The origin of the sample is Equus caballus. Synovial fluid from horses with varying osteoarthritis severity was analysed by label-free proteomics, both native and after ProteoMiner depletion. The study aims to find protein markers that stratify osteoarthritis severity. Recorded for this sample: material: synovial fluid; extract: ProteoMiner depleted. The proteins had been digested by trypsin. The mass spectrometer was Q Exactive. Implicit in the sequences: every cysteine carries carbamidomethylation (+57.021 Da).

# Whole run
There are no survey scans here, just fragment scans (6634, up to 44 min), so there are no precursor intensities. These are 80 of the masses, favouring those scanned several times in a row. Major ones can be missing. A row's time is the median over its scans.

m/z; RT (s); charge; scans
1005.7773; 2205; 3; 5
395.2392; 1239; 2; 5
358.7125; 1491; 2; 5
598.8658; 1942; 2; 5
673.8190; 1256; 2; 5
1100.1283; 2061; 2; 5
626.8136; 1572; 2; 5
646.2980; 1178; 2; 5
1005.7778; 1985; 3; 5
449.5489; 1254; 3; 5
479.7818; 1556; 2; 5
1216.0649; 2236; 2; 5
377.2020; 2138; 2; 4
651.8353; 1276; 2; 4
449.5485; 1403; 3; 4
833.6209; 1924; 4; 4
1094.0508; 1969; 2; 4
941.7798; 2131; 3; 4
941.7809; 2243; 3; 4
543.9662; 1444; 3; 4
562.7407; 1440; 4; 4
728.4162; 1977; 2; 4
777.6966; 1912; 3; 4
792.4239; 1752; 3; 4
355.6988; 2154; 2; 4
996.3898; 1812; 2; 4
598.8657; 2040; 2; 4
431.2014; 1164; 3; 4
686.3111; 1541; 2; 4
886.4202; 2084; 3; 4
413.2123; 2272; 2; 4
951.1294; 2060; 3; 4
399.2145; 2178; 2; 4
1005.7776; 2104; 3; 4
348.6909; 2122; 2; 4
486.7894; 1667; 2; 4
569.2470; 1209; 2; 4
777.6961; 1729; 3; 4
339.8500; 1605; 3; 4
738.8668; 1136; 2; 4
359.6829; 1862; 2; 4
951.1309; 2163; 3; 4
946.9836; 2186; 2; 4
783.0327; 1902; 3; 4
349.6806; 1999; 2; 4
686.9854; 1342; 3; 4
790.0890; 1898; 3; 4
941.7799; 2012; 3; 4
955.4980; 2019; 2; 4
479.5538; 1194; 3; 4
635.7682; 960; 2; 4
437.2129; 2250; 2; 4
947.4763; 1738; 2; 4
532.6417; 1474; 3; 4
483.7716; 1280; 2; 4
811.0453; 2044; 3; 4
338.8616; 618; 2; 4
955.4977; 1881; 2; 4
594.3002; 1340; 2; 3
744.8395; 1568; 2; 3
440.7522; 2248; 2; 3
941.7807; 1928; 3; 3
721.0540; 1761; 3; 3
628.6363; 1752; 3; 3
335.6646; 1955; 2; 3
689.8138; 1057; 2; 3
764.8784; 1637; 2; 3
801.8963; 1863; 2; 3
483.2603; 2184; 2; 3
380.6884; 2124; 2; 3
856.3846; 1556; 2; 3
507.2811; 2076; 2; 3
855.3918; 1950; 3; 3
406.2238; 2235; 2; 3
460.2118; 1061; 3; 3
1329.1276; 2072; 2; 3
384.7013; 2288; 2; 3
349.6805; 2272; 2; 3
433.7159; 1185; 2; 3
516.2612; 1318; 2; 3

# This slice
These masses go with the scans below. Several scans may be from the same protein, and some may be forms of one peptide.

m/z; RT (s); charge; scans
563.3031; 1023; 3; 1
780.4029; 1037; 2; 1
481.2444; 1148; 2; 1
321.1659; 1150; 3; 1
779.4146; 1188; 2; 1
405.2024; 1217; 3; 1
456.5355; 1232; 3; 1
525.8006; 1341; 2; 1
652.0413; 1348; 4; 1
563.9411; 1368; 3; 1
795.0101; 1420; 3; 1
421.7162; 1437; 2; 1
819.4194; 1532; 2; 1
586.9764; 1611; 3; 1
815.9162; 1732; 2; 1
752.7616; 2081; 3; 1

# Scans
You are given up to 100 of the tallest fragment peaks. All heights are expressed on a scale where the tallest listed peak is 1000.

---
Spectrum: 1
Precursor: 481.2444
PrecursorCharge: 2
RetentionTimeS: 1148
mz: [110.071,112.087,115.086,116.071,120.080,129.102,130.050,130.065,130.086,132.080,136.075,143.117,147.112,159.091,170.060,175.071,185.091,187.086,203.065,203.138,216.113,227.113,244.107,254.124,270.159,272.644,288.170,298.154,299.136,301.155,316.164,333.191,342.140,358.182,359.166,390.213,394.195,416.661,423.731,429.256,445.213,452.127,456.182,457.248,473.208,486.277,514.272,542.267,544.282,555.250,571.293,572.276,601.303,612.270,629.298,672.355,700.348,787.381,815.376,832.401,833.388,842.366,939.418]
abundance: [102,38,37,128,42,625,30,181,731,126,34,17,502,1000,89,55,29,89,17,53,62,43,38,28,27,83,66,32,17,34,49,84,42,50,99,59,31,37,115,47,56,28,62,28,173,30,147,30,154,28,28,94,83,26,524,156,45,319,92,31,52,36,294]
First choice: DSRNVGWK - high
Protein: Thrombospondin-4 (THBS4, F7E0P3)
Peaks accounted for: 112.087 imm. R-NH3; 129.102 y1-H2O; 130.086 y1-NH3; 147.112 y1; 159.091 imm. W; 175.071 a2; 203.065 b2; 216.113 GW-CO internal; 244.107 GW internal; 316.164 y2-NH3; 333.191 y2; 342.140 b3-NH3; 358.182 SRN internal; 359.166 b3; 390.213 y3; 423.731 y7++; 445.213 a4; 456.182 b4-NH3; 457.248 SRNV internal; 473.208 b4; 544.282 a5; 555.250 b5-NH3; 572.276 b5; 601.303 a6; 612.270 b6-NH3; 629.298 b6; 787.381 a7; 815.376 b7

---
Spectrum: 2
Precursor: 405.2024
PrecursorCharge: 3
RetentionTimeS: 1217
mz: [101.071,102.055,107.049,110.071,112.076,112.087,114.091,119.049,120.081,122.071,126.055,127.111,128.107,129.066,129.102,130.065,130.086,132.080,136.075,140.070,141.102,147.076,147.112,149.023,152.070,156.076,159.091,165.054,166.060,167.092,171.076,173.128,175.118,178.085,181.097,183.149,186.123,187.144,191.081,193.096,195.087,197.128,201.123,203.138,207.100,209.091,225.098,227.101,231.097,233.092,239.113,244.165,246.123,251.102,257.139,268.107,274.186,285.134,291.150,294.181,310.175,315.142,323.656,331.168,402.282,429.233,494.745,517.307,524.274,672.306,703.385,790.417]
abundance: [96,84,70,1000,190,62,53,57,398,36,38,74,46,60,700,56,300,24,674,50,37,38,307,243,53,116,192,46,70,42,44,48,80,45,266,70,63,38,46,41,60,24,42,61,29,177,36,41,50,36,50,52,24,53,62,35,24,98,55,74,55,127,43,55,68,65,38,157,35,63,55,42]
First choice: unknown

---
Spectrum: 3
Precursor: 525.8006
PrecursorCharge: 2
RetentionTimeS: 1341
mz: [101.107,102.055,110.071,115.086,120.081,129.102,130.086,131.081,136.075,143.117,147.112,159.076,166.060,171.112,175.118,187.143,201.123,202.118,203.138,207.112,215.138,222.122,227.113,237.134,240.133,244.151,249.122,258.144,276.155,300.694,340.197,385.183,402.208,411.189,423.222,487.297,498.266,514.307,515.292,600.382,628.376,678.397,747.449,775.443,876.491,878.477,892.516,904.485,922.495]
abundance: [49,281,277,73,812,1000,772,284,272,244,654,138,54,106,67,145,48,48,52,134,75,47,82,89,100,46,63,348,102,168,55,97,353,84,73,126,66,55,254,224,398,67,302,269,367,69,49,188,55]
First choice: SASRIIFEK - high
Protein: Serpin family F member 1 (SERPINF1, A0A9L0TIY3)
Peaks accounted for: 101.107 imm. K; 102.055 imm. E; 120.081 imm. F; 129.102 y1-H2O; 130.086 y1-NH3; 131.081 a2; 147.112 y1; 159.076 b2; 258.144 y2-H2O; 276.155 y2; 385.183 b4-NH3; 402.208 b4; 423.222 y3; 487.297 a5; 498.266 b5-NH3; 515.292 b5; 600.382 a6; 628.376 b6; 747.449 a7; 775.443 b7; 876.491 a8; 892.516 y7; 904.485 b8

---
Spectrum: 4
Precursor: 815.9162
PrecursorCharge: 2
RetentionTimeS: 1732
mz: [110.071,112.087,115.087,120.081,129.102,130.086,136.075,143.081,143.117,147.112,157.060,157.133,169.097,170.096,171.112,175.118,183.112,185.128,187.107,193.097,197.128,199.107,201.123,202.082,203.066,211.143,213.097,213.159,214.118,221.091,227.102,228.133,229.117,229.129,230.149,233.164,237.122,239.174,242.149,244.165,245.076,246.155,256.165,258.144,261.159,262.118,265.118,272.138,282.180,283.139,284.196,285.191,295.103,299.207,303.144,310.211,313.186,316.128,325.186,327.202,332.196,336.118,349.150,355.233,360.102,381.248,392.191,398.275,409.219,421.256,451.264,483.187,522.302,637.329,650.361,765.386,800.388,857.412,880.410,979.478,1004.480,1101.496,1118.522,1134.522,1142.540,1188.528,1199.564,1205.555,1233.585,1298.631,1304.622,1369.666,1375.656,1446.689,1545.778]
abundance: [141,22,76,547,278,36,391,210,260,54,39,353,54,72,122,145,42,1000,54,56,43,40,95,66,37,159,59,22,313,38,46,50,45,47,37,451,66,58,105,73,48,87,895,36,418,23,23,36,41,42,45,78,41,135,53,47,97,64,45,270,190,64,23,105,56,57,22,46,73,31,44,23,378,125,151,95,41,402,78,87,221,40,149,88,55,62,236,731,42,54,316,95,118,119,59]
First choice: LAAAVSNFGYDLYRA - high
Protein: Serpin family F member 1 (SERPINF1, A0A9L0TIY3)
Peaks accounted for: 112.087 imm. R-NH3; 115.087 AA-CO internal; 120.081 imm. F; 136.075 imm. Y; 143.081 AA internal; 143.117 AV-CO internal; 157.133 a2; 169.097 VS-H2O internal; 171.112 AV internal; 185.128 b2; 187.107 VS internal; 193.097 GY-CO internal; 201.123 DL-CO internal; 202.082 SN internal; 214.118 AAA internal; 221.091 GY internal; 229.117 DL internal; 229.129 y2-NH3; 242.149 AAV internal; 246.155 y2; 256.165 b3; 258.144 AVS internal; 262.118 NF internal; 299.207 a4; 313.186 AAAV internal; 327.202 b4; 336.118 GYD internal; 349.150 SNF internal; 392.191 y3-NH3; 409.219 y3; 483.187 FGYD internal; 522.302 y4; 637.329 y5; 800.388 y6; 857.412 y7; 1004.480 y8; 1101.496 y9-NH3; 1118.522 y9; 1188.528 y10-NH3; 1205.555 y10; 1304.622 y11; 1375.656 y12; 1446.689 y13

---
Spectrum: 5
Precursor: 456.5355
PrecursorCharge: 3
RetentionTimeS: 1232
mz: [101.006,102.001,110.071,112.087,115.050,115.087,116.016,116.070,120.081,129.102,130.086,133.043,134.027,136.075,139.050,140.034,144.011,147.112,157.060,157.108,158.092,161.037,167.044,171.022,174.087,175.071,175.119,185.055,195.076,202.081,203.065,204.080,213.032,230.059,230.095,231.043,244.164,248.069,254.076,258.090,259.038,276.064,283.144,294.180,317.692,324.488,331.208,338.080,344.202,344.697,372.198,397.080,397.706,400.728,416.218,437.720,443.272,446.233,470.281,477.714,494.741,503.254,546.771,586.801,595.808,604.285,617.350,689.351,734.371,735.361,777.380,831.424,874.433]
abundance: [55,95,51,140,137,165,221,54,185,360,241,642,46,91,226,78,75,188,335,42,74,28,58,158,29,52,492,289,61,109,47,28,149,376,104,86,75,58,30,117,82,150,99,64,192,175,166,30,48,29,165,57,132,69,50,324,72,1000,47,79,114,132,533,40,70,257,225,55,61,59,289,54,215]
First choice: CDSNPCFRGVR - high
Protein: Thrombospondin-4 (THBS4, F7E0P3)
Peaks accounted for: 112.087 imm. R-NH3; 120.081 imm. F; 133.043 a1; 157.108 y1-H2O; 158.092 y1-NH3; 174.087 SN-CO internal; 175.071 DS-CO internal; 175.119 y1; 185.055 DS-H2O internal; 202.081 SN internal; 203.065 DS internal; 230.095 PC-CO internal; 248.069 a2; 258.090 PC internal; 276.064 b2; 317.692 y5++; 331.208 y3; 397.706 y6++; 437.720 y7-NH3++; 446.233 y7++; 470.281 y4-NH3; 494.741 y8-NH3++; 503.254 y8++; 546.771 y9++; 604.285 y10++; 617.350 y5-NH3; 777.380 y6-NH3; 874.433 y7-NH3

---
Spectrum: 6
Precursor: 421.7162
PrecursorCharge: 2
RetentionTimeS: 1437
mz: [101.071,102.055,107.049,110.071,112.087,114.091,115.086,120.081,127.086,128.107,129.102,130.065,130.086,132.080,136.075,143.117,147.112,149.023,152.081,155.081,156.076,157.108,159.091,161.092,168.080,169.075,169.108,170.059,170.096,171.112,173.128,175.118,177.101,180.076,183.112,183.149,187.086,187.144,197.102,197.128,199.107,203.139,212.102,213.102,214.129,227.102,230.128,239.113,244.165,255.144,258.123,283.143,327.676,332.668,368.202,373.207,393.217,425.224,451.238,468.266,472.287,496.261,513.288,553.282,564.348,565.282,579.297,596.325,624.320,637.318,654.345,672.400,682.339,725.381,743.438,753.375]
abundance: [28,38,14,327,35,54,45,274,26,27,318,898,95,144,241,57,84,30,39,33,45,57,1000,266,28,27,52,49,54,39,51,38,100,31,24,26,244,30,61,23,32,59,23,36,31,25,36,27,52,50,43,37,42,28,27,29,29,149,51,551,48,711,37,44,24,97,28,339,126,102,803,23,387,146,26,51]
First choice: RGPGGAWAA - high
Protein: Serum amyloid A protein (LOC102150143, F6ZPQ6)
Peaks accounted for: 112.087 imm. R-NH3; 159.091 imm. W; 161.092 y2; 197.102 b2-NH3; 212.102 GPG internal; 214.129 b2; 332.668 b7-H2O++; 368.202 b4; 425.224 b5; 468.266 a6; 496.261 b6; 654.345 a7; 682.339 b7; 725.381 a8; 753.375 b8

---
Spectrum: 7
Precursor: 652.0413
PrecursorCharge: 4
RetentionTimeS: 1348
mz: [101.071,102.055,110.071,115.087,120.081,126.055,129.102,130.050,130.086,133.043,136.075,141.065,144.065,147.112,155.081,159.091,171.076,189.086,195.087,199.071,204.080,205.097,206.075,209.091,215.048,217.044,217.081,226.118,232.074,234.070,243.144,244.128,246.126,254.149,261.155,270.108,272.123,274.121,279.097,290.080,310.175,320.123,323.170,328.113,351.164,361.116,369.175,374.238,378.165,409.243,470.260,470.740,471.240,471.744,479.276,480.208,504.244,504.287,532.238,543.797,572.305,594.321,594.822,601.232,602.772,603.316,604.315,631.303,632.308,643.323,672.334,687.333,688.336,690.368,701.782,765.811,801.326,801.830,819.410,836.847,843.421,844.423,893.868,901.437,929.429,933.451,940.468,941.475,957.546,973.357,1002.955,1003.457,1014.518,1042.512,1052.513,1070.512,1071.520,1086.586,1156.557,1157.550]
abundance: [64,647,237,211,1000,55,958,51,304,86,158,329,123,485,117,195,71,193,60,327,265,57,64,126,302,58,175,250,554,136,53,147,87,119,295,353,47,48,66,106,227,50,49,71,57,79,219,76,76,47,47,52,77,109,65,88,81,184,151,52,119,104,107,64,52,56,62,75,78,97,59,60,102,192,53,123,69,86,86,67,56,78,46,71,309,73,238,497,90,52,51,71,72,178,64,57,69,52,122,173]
First choice: FGDSGHGAEDSRADQAANEWGRSGK - high
Protein: Serum amyloid A protein (LOC102150143, F6ZPQ6)
Peaks accounted for: 101.071 imm. Q; 102.055 imm. E; 110.071 imm. H; 120.081 imm. F; 129.102 y1-H2O; 130.086 y1-NH3; 147.112 y1; 159.091 imm. W; 205.097 b2; 320.123 b3; 504.287 y5; 601.232 b6; 690.368 y6; 701.782 b14++; 765.811 b15++; 801.326 b16++; 801.830 b16++ M+1; 819.410 y7; 836.847 b17++; 893.868 b18++; 933.451 y8; 973.357 b10; 1002.955 y19++; 1003.457 y19++ M+1
Likely also present: DTEGLRQELNK (2+, m/z 651.84): 217.081 b2; 261.155 y2; 374.238 y3; 929.429 b8; 957.546 y8; 1042.512 b9; 1086.586 y9; 1156.557 b10

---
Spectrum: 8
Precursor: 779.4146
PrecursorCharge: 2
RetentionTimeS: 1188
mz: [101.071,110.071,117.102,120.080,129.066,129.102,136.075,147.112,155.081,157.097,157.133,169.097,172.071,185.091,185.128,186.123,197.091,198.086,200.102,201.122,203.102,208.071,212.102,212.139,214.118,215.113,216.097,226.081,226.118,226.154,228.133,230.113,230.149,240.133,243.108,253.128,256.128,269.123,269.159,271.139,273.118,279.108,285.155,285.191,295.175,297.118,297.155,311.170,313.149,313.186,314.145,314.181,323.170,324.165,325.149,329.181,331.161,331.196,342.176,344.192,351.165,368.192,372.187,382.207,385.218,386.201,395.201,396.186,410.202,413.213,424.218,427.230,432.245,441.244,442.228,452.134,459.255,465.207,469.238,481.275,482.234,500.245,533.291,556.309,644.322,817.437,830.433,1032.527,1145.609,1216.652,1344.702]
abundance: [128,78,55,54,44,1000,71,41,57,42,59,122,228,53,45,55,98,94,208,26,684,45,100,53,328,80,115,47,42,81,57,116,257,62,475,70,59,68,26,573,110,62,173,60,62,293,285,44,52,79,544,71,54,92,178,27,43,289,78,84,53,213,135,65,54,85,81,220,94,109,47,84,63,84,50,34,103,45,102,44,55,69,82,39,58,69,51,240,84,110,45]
First choice: VNGAAISQGVQTTKPS - high
Protein: Immmunoglobulin lambda light chain variable region (IGL, A0A0A1E4I0)
Peaks accounted for: 101.071 imm. Q; 185.091 y2-H2O; 186.123 a2; 197.091 b2-NH3; 200.102 GAA internal; 203.102 y2; 214.118 b2; 243.108 NGA internal; 253.128 b3-H2O; 271.139 b3; 273.118 SQG internal; 285.155 QGV internal; 311.170 ISQ-H2O internal; 313.149 QTT-H2O internal; 313.186 y3-H2O; 314.145 NGAA internal; 314.181 a4; 324.165 b4-H2O; 325.149 b4-NH3; 329.181 ISQ internal; 331.161 QTT internal; 331.196 y3; 342.176 b4; 372.187 SQGV internal; 385.218 a5; 386.201 ISQG internal; 395.201 b5-H2O; 396.186 b5-NH3; 413.213 b5; 432.245 y4; 459.255 QTTK internal; 533.291 y5; 644.322 y6-NH3; 817.437 y8; 1032.527 y10; 1145.609 y11; 1216.652 y12; 1344.702 y14

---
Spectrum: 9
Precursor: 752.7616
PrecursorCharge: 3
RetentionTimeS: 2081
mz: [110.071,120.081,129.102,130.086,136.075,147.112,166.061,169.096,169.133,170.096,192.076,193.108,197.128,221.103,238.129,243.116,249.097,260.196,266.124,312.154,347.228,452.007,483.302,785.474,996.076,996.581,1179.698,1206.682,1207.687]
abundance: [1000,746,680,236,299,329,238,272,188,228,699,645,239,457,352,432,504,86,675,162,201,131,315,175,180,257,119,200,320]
First choice: not identified

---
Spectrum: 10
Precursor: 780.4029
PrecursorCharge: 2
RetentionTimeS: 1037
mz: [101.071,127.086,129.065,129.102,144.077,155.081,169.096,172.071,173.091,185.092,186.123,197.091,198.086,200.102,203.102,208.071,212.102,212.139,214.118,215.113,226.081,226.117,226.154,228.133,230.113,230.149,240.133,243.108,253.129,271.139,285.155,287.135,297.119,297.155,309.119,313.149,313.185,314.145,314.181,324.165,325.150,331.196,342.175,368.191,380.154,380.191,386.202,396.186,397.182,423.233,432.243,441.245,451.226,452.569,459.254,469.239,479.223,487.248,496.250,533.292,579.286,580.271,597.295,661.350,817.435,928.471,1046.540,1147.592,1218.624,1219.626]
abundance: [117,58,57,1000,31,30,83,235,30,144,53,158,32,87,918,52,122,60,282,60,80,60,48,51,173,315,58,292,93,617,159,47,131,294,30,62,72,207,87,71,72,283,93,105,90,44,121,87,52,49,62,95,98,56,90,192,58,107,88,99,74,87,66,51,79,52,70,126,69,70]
First choice: VNGAATTQGVQTTKPS - high
Protein: a variant or close relative of Immmunoglobulin lambda light chain variable region (IGL, A0A0A1E4I0)
Peaks accounted for: 101.071 imm. Q; 129.065 GA internal; 144.077 NG-CO internal; 155.081 AT-H2O internal; 172.071 NG internal; 173.091 AT internal; 185.092 y2-H2O; 186.123 a2; 197.091 b2-NH3; 200.102 GAA internal; 203.102 y2; 212.102 TQ-H2O internal; 212.139 TK-H2O internal; 214.118 b2; 226.154 KP internal; 228.133 VQ internal; 230.113 TQ internal; 230.149 TK internal; 243.108 NGA internal; 253.129 b3-H2O; 271.139 b3; 285.155 QGV internal; 287.135 TQG internal; 313.185 y3-H2O; 314.145 NGAA internal; 314.181 a4; 324.165 b4-H2O; 325.150 b4-NH3; 331.196 y3; 342.175 b4; 386.202 TQGV internal; 396.186 b5-NH3; 432.243 y4; 459.254 QTTK internal; 496.250 b6-H2O; 533.292 y5; 597.295 b7-H2O; 661.350 y6; 817.435 y8; 928.471 y9-NH3; 1046.540 y10; 1147.592 y11; 1218.624 y12; 1219.626 y12 M+1

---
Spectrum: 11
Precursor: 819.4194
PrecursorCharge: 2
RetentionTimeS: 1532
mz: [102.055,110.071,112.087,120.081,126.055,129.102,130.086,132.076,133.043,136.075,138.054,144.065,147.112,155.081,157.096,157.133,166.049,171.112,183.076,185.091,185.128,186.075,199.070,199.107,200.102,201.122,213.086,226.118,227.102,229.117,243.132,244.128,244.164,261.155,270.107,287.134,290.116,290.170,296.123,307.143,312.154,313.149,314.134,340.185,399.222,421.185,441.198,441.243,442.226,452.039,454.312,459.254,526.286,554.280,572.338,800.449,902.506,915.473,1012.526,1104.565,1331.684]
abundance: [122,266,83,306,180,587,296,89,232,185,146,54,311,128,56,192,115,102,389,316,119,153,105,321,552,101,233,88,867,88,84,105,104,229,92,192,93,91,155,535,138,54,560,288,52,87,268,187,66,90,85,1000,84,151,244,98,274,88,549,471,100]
First choice: AILRYGLDSDLNCK - high
Protein: Serpin family F member 1 (SERPINF1, A0A9L0TIY3)
Peaks accounted for: 112.087 imm. R-NH3; 129.102 y1-H2O; 130.086 y1-NH3; 133.043 imm. C(cam); 136.075 imm. Y; 147.112 y1; 157.133 a2; 185.128 b2; 290.116 y2-NH3; 307.143 y2; 421.185 y3; 454.312 b4; 902.506 b8; 1104.565 b10; 1331.684 b12

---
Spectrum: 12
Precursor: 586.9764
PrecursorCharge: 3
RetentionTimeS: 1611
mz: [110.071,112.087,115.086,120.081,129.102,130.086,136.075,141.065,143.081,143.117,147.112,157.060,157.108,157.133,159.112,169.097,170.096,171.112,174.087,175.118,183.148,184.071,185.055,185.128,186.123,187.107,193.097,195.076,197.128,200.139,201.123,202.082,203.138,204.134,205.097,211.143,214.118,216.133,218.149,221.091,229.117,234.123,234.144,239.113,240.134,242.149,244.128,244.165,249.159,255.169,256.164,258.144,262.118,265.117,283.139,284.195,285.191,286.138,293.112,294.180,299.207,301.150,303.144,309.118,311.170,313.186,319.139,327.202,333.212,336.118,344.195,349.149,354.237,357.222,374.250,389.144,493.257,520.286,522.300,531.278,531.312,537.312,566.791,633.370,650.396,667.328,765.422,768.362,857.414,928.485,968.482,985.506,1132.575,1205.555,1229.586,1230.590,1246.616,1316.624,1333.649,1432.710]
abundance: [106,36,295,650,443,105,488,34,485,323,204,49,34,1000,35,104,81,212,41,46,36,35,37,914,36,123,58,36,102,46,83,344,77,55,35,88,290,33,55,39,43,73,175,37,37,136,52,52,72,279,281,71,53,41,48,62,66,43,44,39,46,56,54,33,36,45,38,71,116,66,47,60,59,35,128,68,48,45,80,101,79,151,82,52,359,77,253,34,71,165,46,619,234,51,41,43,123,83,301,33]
Compared with scan 4, the neutral mass is about 128.09 Da heavier. Recurring here: that scan's b2, b3 and b4. Moved by the same mass: that scan's y2 to 374.250 (y3 here), y3 to 537.312 (y4 here), y4 to 650.396 (y5 here), y5 to 765.422 (y6 here), y6 to 928.485 (y7 here).
First choice: LAAAVSNFGYDLYRAK - high
Protein: Serpin family F member 1 (SERPINF1, A0A9L0TIY3)
Peaks accounted for: 112.087 imm. R-NH3; 115.086 AA-CO internal; 120.081 imm. F; 129.102 y1-H2O; 130.086 y1-NH3; 136.075 imm. Y; 143.081 AA internal; 143.117 AV-CO internal; 147.112 y1; 157.133 a2; 159.112 VS-CO internal; 169.097 VS-H2O internal; 171.112 AV internal; 174.087 SN-CO internal; 184.071 SN-H2O internal; 185.128 b2; 187.107 VS internal; 193.097 GY-CO internal; 200.139 y2-H2O; 201.123 y2-NH3; 202.082 SN internal; 205.097 FG internal; 214.118 AAA internal; 218.149 y2; 221.091 GY internal; 229.117 DL internal; 234.123 NF-CO internal; 240.134 AVS-H2O internal; 242.149 AAV internal; 256.164 b3; 258.144 AVS internal; 262.118 NF internal; 283.139 VSN-H2O internal; 299.207 a4; 301.150 VSN internal; 313.186 AAAV internal; 319.139 NFG internal; 327.202 b4; 336.118 GYD internal; 349.149 SNF internal; 357.222 y3-NH3; 374.250 y3; 493.257 y8++; 520.286 y4-NH3; 537.312 y4; 566.791 y9++; 633.370 y5-NH3; 650.396 y5; 667.328 y11++; 765.422 y6; 928.485 y7; 968.482 y8-NH3; 985.506 y8; 1132.575 y9; 1229.586 y10-NH3; 1230.590 y10-NH3 M+1; 1246.616 y10; 1316.624 y11-NH3; 1333.649 y11; 1432.710 y12

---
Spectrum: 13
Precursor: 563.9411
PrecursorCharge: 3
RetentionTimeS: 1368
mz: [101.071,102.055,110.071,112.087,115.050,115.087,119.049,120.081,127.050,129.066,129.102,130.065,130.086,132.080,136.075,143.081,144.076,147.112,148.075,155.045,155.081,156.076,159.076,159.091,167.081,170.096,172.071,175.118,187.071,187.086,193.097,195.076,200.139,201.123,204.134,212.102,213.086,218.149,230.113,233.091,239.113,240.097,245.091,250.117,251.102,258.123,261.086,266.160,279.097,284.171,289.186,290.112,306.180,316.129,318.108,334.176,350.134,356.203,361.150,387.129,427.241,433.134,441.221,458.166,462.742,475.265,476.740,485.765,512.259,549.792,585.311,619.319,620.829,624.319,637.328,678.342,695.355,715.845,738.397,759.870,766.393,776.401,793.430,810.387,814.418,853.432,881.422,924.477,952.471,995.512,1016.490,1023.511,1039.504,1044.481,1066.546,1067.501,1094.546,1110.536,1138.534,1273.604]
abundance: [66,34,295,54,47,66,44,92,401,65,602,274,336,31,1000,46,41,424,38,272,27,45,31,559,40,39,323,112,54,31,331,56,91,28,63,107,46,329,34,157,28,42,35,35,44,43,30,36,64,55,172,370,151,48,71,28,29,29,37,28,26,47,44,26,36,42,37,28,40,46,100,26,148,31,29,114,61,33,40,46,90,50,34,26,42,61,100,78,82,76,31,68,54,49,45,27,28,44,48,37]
First choice: GNYDAAQRGPGGAWAAK - high
Protein: Serum amyloid A protein (LOC102150143, F6ZPQ6)
Peaks accounted for: 101.071 imm. Q; 112.087 imm. R-NH3; 115.050 GG internal; 115.087 AA-CO internal; 129.066 GA internal; 129.102 y1-H2O; 130.086 y1-NH3; 136.075 imm. Y; 143.081 AA internal; 144.076 a2; 147.112 y1; 155.045 b2-NH3; 155.081 GP internal; 159.076 DA-CO internal; 159.091 imm. W; 172.071 b2; 187.071 DA internal; 200.139 y2-H2O; 201.123 y2-NH3; 212.102 GPG internal; 218.149 y2; 251.102 YD-CO internal; 258.123 AW internal; 279.097 YD internal; 289.186 y3; 318.108 b3-NH3; 350.134 YDA internal; 356.203 AQR internal; 427.241 AAQR internal; 433.134 b4-NH3; 475.265 y4; 485.765 y10++; 549.792 y11++; 585.311 y12++; 620.829 y13++; 678.342 y14++; 759.870 y15++; 814.418 y9

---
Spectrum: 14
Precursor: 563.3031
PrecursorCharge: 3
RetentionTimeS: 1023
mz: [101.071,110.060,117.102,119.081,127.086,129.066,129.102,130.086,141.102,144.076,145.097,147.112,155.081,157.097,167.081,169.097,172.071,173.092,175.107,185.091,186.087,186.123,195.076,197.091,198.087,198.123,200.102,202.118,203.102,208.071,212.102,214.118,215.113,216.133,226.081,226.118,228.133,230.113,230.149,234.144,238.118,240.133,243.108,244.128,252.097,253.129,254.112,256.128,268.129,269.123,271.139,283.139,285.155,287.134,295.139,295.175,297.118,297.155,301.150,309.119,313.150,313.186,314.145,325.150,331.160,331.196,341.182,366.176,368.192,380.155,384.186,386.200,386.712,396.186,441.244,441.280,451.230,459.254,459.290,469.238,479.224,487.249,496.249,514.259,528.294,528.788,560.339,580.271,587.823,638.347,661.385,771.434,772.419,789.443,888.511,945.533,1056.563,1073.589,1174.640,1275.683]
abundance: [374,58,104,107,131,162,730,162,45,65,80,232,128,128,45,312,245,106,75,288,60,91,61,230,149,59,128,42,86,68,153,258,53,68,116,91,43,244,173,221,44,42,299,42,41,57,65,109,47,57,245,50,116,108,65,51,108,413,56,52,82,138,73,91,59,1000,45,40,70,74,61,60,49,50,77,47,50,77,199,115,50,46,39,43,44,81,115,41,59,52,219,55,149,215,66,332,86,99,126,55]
Compared with scan 10, this peptide measures about 128.10 Da heavier. Shared peaks include scan 10's b2 and b3. Moved by the same mass: scan 10's y2 to 331.196 (y3 here), y3 to 459.290 (y4 here), y4 to 560.339 (y5 here), y5 to 661.385 (y6 here), y6 to 789.443 (y7 here).
First choice: VNGAATTQGVQTTKPSK - high
Protein: a variant or close relative of Immmunoglobulin lambda light chain variable region (IGL, A0A0A1E4I0)
Peaks accounted for: 101.071 imm. Q; 129.066 GA internal; 129.102 y1-H2O; 130.086 y1-NH3; 144.076 NG-CO internal; 145.097 AT-CO internal; 147.112 y1; 155.081 AT-H2O internal; 157.097 y3-H2O++; 167.081 PS-H2O internal; 172.071 NG internal; 173.092 AT internal; 175.107 TT-CO internal; 185.091 PS internal; 186.087 QG internal; 186.123 a2; 197.091 b2-NH3; 200.102 GAA internal; 202.118 TQ-CO internal; 203.102 TT internal; 212.102 TQ-H2O internal; 214.118 b2; 216.133 y2-H2O; 226.118 AAT-H2O internal; 228.133 VQ internal; 230.113 TQ internal; 230.149 y4++; 234.144 y2; 243.108 NGA internal; 244.128 AAT internal; 253.129 b3-H2O; 254.112 b3-NH3; 269.123 TQG-H2O internal; 271.139 b3; 285.155 QGV internal; 287.134 TQG internal; 301.150 GAAT internal; 313.150 TTQ-H2O internal; 313.186 y3-H2O; 314.145 NGAA internal; 325.150 b4-NH3; 331.160 TTQ internal; 331.196 y3; 386.200 TQGV internal; 386.712 y7-NH3++; 396.186 b5-NH3; 441.280 y4-H2O; 459.254 QTTK internal; 459.290 y4; 496.249 b6-H2O; 514.259 b6; 528.294 y10-H2O++; 528.788 y10-NH3++; 560.339 y5; 587.823 y11++; 638.347 y12++; 661.385 y6; 771.434 y7-H2O; 772.419 y7-NH3; 789.443 y7; 888.511 y8; 945.533 y9; 1056.563 y10-NH3; 1073.589 y10; 1174.640 y11; 1275.683 y12

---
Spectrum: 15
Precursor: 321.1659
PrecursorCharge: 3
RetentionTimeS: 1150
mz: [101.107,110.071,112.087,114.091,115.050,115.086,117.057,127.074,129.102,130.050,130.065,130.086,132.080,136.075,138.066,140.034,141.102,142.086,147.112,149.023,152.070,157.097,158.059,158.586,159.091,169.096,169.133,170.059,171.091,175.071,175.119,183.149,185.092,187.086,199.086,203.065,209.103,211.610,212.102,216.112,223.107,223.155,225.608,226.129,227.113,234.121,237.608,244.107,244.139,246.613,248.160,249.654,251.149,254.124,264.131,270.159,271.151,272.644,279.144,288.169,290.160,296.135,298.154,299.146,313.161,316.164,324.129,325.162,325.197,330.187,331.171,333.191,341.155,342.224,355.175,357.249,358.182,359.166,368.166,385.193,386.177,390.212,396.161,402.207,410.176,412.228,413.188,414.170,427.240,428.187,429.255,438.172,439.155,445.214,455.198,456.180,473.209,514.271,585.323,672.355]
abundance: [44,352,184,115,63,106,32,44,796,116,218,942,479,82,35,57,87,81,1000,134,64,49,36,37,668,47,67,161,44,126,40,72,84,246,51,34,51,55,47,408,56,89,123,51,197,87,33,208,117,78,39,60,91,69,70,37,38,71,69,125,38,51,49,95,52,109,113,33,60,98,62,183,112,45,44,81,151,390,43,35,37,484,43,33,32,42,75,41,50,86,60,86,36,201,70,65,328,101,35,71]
The same neutral mass as scan 1, in a different charge state and at about the same time. Shared peaks include scan 1's b2, b3, b4, y1, y2 and y3.
First choice: DSRNVGWK - high
Protein: Thrombospondin-4 (THBS4, F7E0P3)
Peaks accounted for: 101.107 imm. K; 112.087 imm. R-NH3; 129.102 y1-H2O; 130.086 y1-NH3; 147.112 y1; 158.586 y2-NH3++; 159.091 imm. W; 175.071 a2; 203.065 b2; 316.164 y2-NH3; 331.171 a3; 333.191 y2; 341.155 b3-H2O; 358.182 SRN internal; 359.166 b3; 390.212 y3; 427.240 RNVG internal; 445.214 a4; 455.198 b4-H2O; 456.180 b4-NH3; 473.209 b4

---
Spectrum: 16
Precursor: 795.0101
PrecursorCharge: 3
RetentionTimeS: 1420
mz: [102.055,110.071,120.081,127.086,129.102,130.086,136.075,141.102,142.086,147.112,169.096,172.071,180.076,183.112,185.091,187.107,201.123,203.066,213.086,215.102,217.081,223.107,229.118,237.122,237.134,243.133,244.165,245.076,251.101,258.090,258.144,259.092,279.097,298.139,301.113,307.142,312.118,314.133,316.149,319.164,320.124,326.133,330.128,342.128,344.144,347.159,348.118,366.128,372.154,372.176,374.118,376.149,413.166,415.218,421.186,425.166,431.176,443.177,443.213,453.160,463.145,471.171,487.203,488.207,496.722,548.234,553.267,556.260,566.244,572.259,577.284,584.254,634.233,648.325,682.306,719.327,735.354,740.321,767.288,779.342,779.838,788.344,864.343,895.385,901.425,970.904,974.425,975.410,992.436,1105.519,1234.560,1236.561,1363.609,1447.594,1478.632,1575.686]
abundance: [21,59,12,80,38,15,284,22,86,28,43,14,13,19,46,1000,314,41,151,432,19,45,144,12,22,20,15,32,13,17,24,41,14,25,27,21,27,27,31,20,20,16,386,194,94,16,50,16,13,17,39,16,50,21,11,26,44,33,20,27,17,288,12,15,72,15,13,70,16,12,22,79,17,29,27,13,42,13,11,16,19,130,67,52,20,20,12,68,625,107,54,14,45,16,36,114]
First choice: DVDIDSYPDEELPCSARNCK - high
Protein: Thrombospondin-4 (THBS4, F7E0P3)
Peaks accounted for: 102.055 imm. E; 129.102 y1-H2O; 130.086 y1-NH3; 136.075 imm. Y; 147.112 y1; 185.091 PD-CO internal; 187.107 a2; 201.123 DI-CO internal; 203.066 DS internal; 213.086 PD internal; 215.102 b2; 217.081 DE-CO internal; 223.107 SY-CO internal; 229.118 DI internal; 243.133 EL internal; 245.076 DE internal; 251.101 SY internal; 258.090 PC internal; 259.092 EE internal; 307.142 y2; 312.118 b3-H2O; 316.149 y5-NH3++; 330.128 b3; 342.128 PDE internal; 344.144 DID internal; 348.118 DSY-H2O internal; 366.128 DSY internal; 372.176 EEL internal; 374.118 DEE internal; 376.149 YPD internal; 415.218 a4; 421.186 y3; 431.176 DIDS internal; 443.213 b4; 471.171 PDEE internal; 487.203 DEEL internal; 488.207 y8-NH3++; 496.722 y8++; 553.267 y9++; 572.259 PCSAR internal; 577.284 y4; 584.254 PDEEL internal; 648.325 y5; 682.306 y11++; 735.354 y6; 779.342 y13-H2O++; 779.838 y13-NH3++; 788.344 y13++; 895.385 y7; 970.904 y16++; 974.425 y8-H2O; 975.410 y8-NH3; 992.436 y8; 1105.519 y9; 1234.560 y10; 1363.609 y11; 1478.632 y12; 1575.686 y13

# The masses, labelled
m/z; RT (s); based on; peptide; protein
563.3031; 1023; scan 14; VNGAATTQGVQTTKPSK; a variant or close relative of IGL
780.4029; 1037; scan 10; VNGAATTQGVQTTKPS; a variant or close relative of IGL
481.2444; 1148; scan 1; DSRNVGWK; THBS4
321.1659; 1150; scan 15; DSRNVGWK; THBS4
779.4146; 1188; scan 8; VNGAAISQGVQTTKPS; IGL
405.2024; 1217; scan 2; not assigned; -
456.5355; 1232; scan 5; CDSNPCFRGVR; THBS4
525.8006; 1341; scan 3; SASRIIFEK; SERPINF1
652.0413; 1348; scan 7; FGDSGHGAEDSRADQAANEWGRSGK; Serum amyloid A protein (F6ZPQ6)
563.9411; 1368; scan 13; GNYDAAQRGPGGAWAAK; Serum amyloid A protein (F6ZPQ6)
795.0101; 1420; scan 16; DVDIDSYPDEELPCSARNCK; THBS4
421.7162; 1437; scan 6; RGPGGAWAA; Serum amyloid A protein (F6ZPQ6)
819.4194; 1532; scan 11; AILRYGLDSDLNCK; SERPINF1
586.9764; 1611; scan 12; LAAAVSNFGYDLYRAK; SERPINF1
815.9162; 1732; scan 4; LAAAVSNFGYDLYRA; SERPINF1
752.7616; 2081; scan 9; not assigned; -

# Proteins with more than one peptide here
- Scans 1, 5, 15 and 16: 3 peptides of Thrombospondin-4 (THBS4, F7E0P3). These scans cover residues 290-300, 464-483 and 869-876 of its 961 residues.
- Scans 3, 4, 11 and 12: 4 peptides of Serpin family F member 1 (SERPINF1, A0A9L0TIY3). These scans cover residues 63-78, 147-155 and 258-271 of its 426 residues.
- Scans 6, 7 and 13: 3 peptides of Serum amyloid A protein (LOC102150143, F6ZPQ6). These scans cover residues 56-72 and 90-114 of its 128 residues.
- Scans 8, 10 and 14: 3 peptides of Immmunoglobulin lambda light chain variable region (IGL, A0A0A1E4I0) or of its close relatives.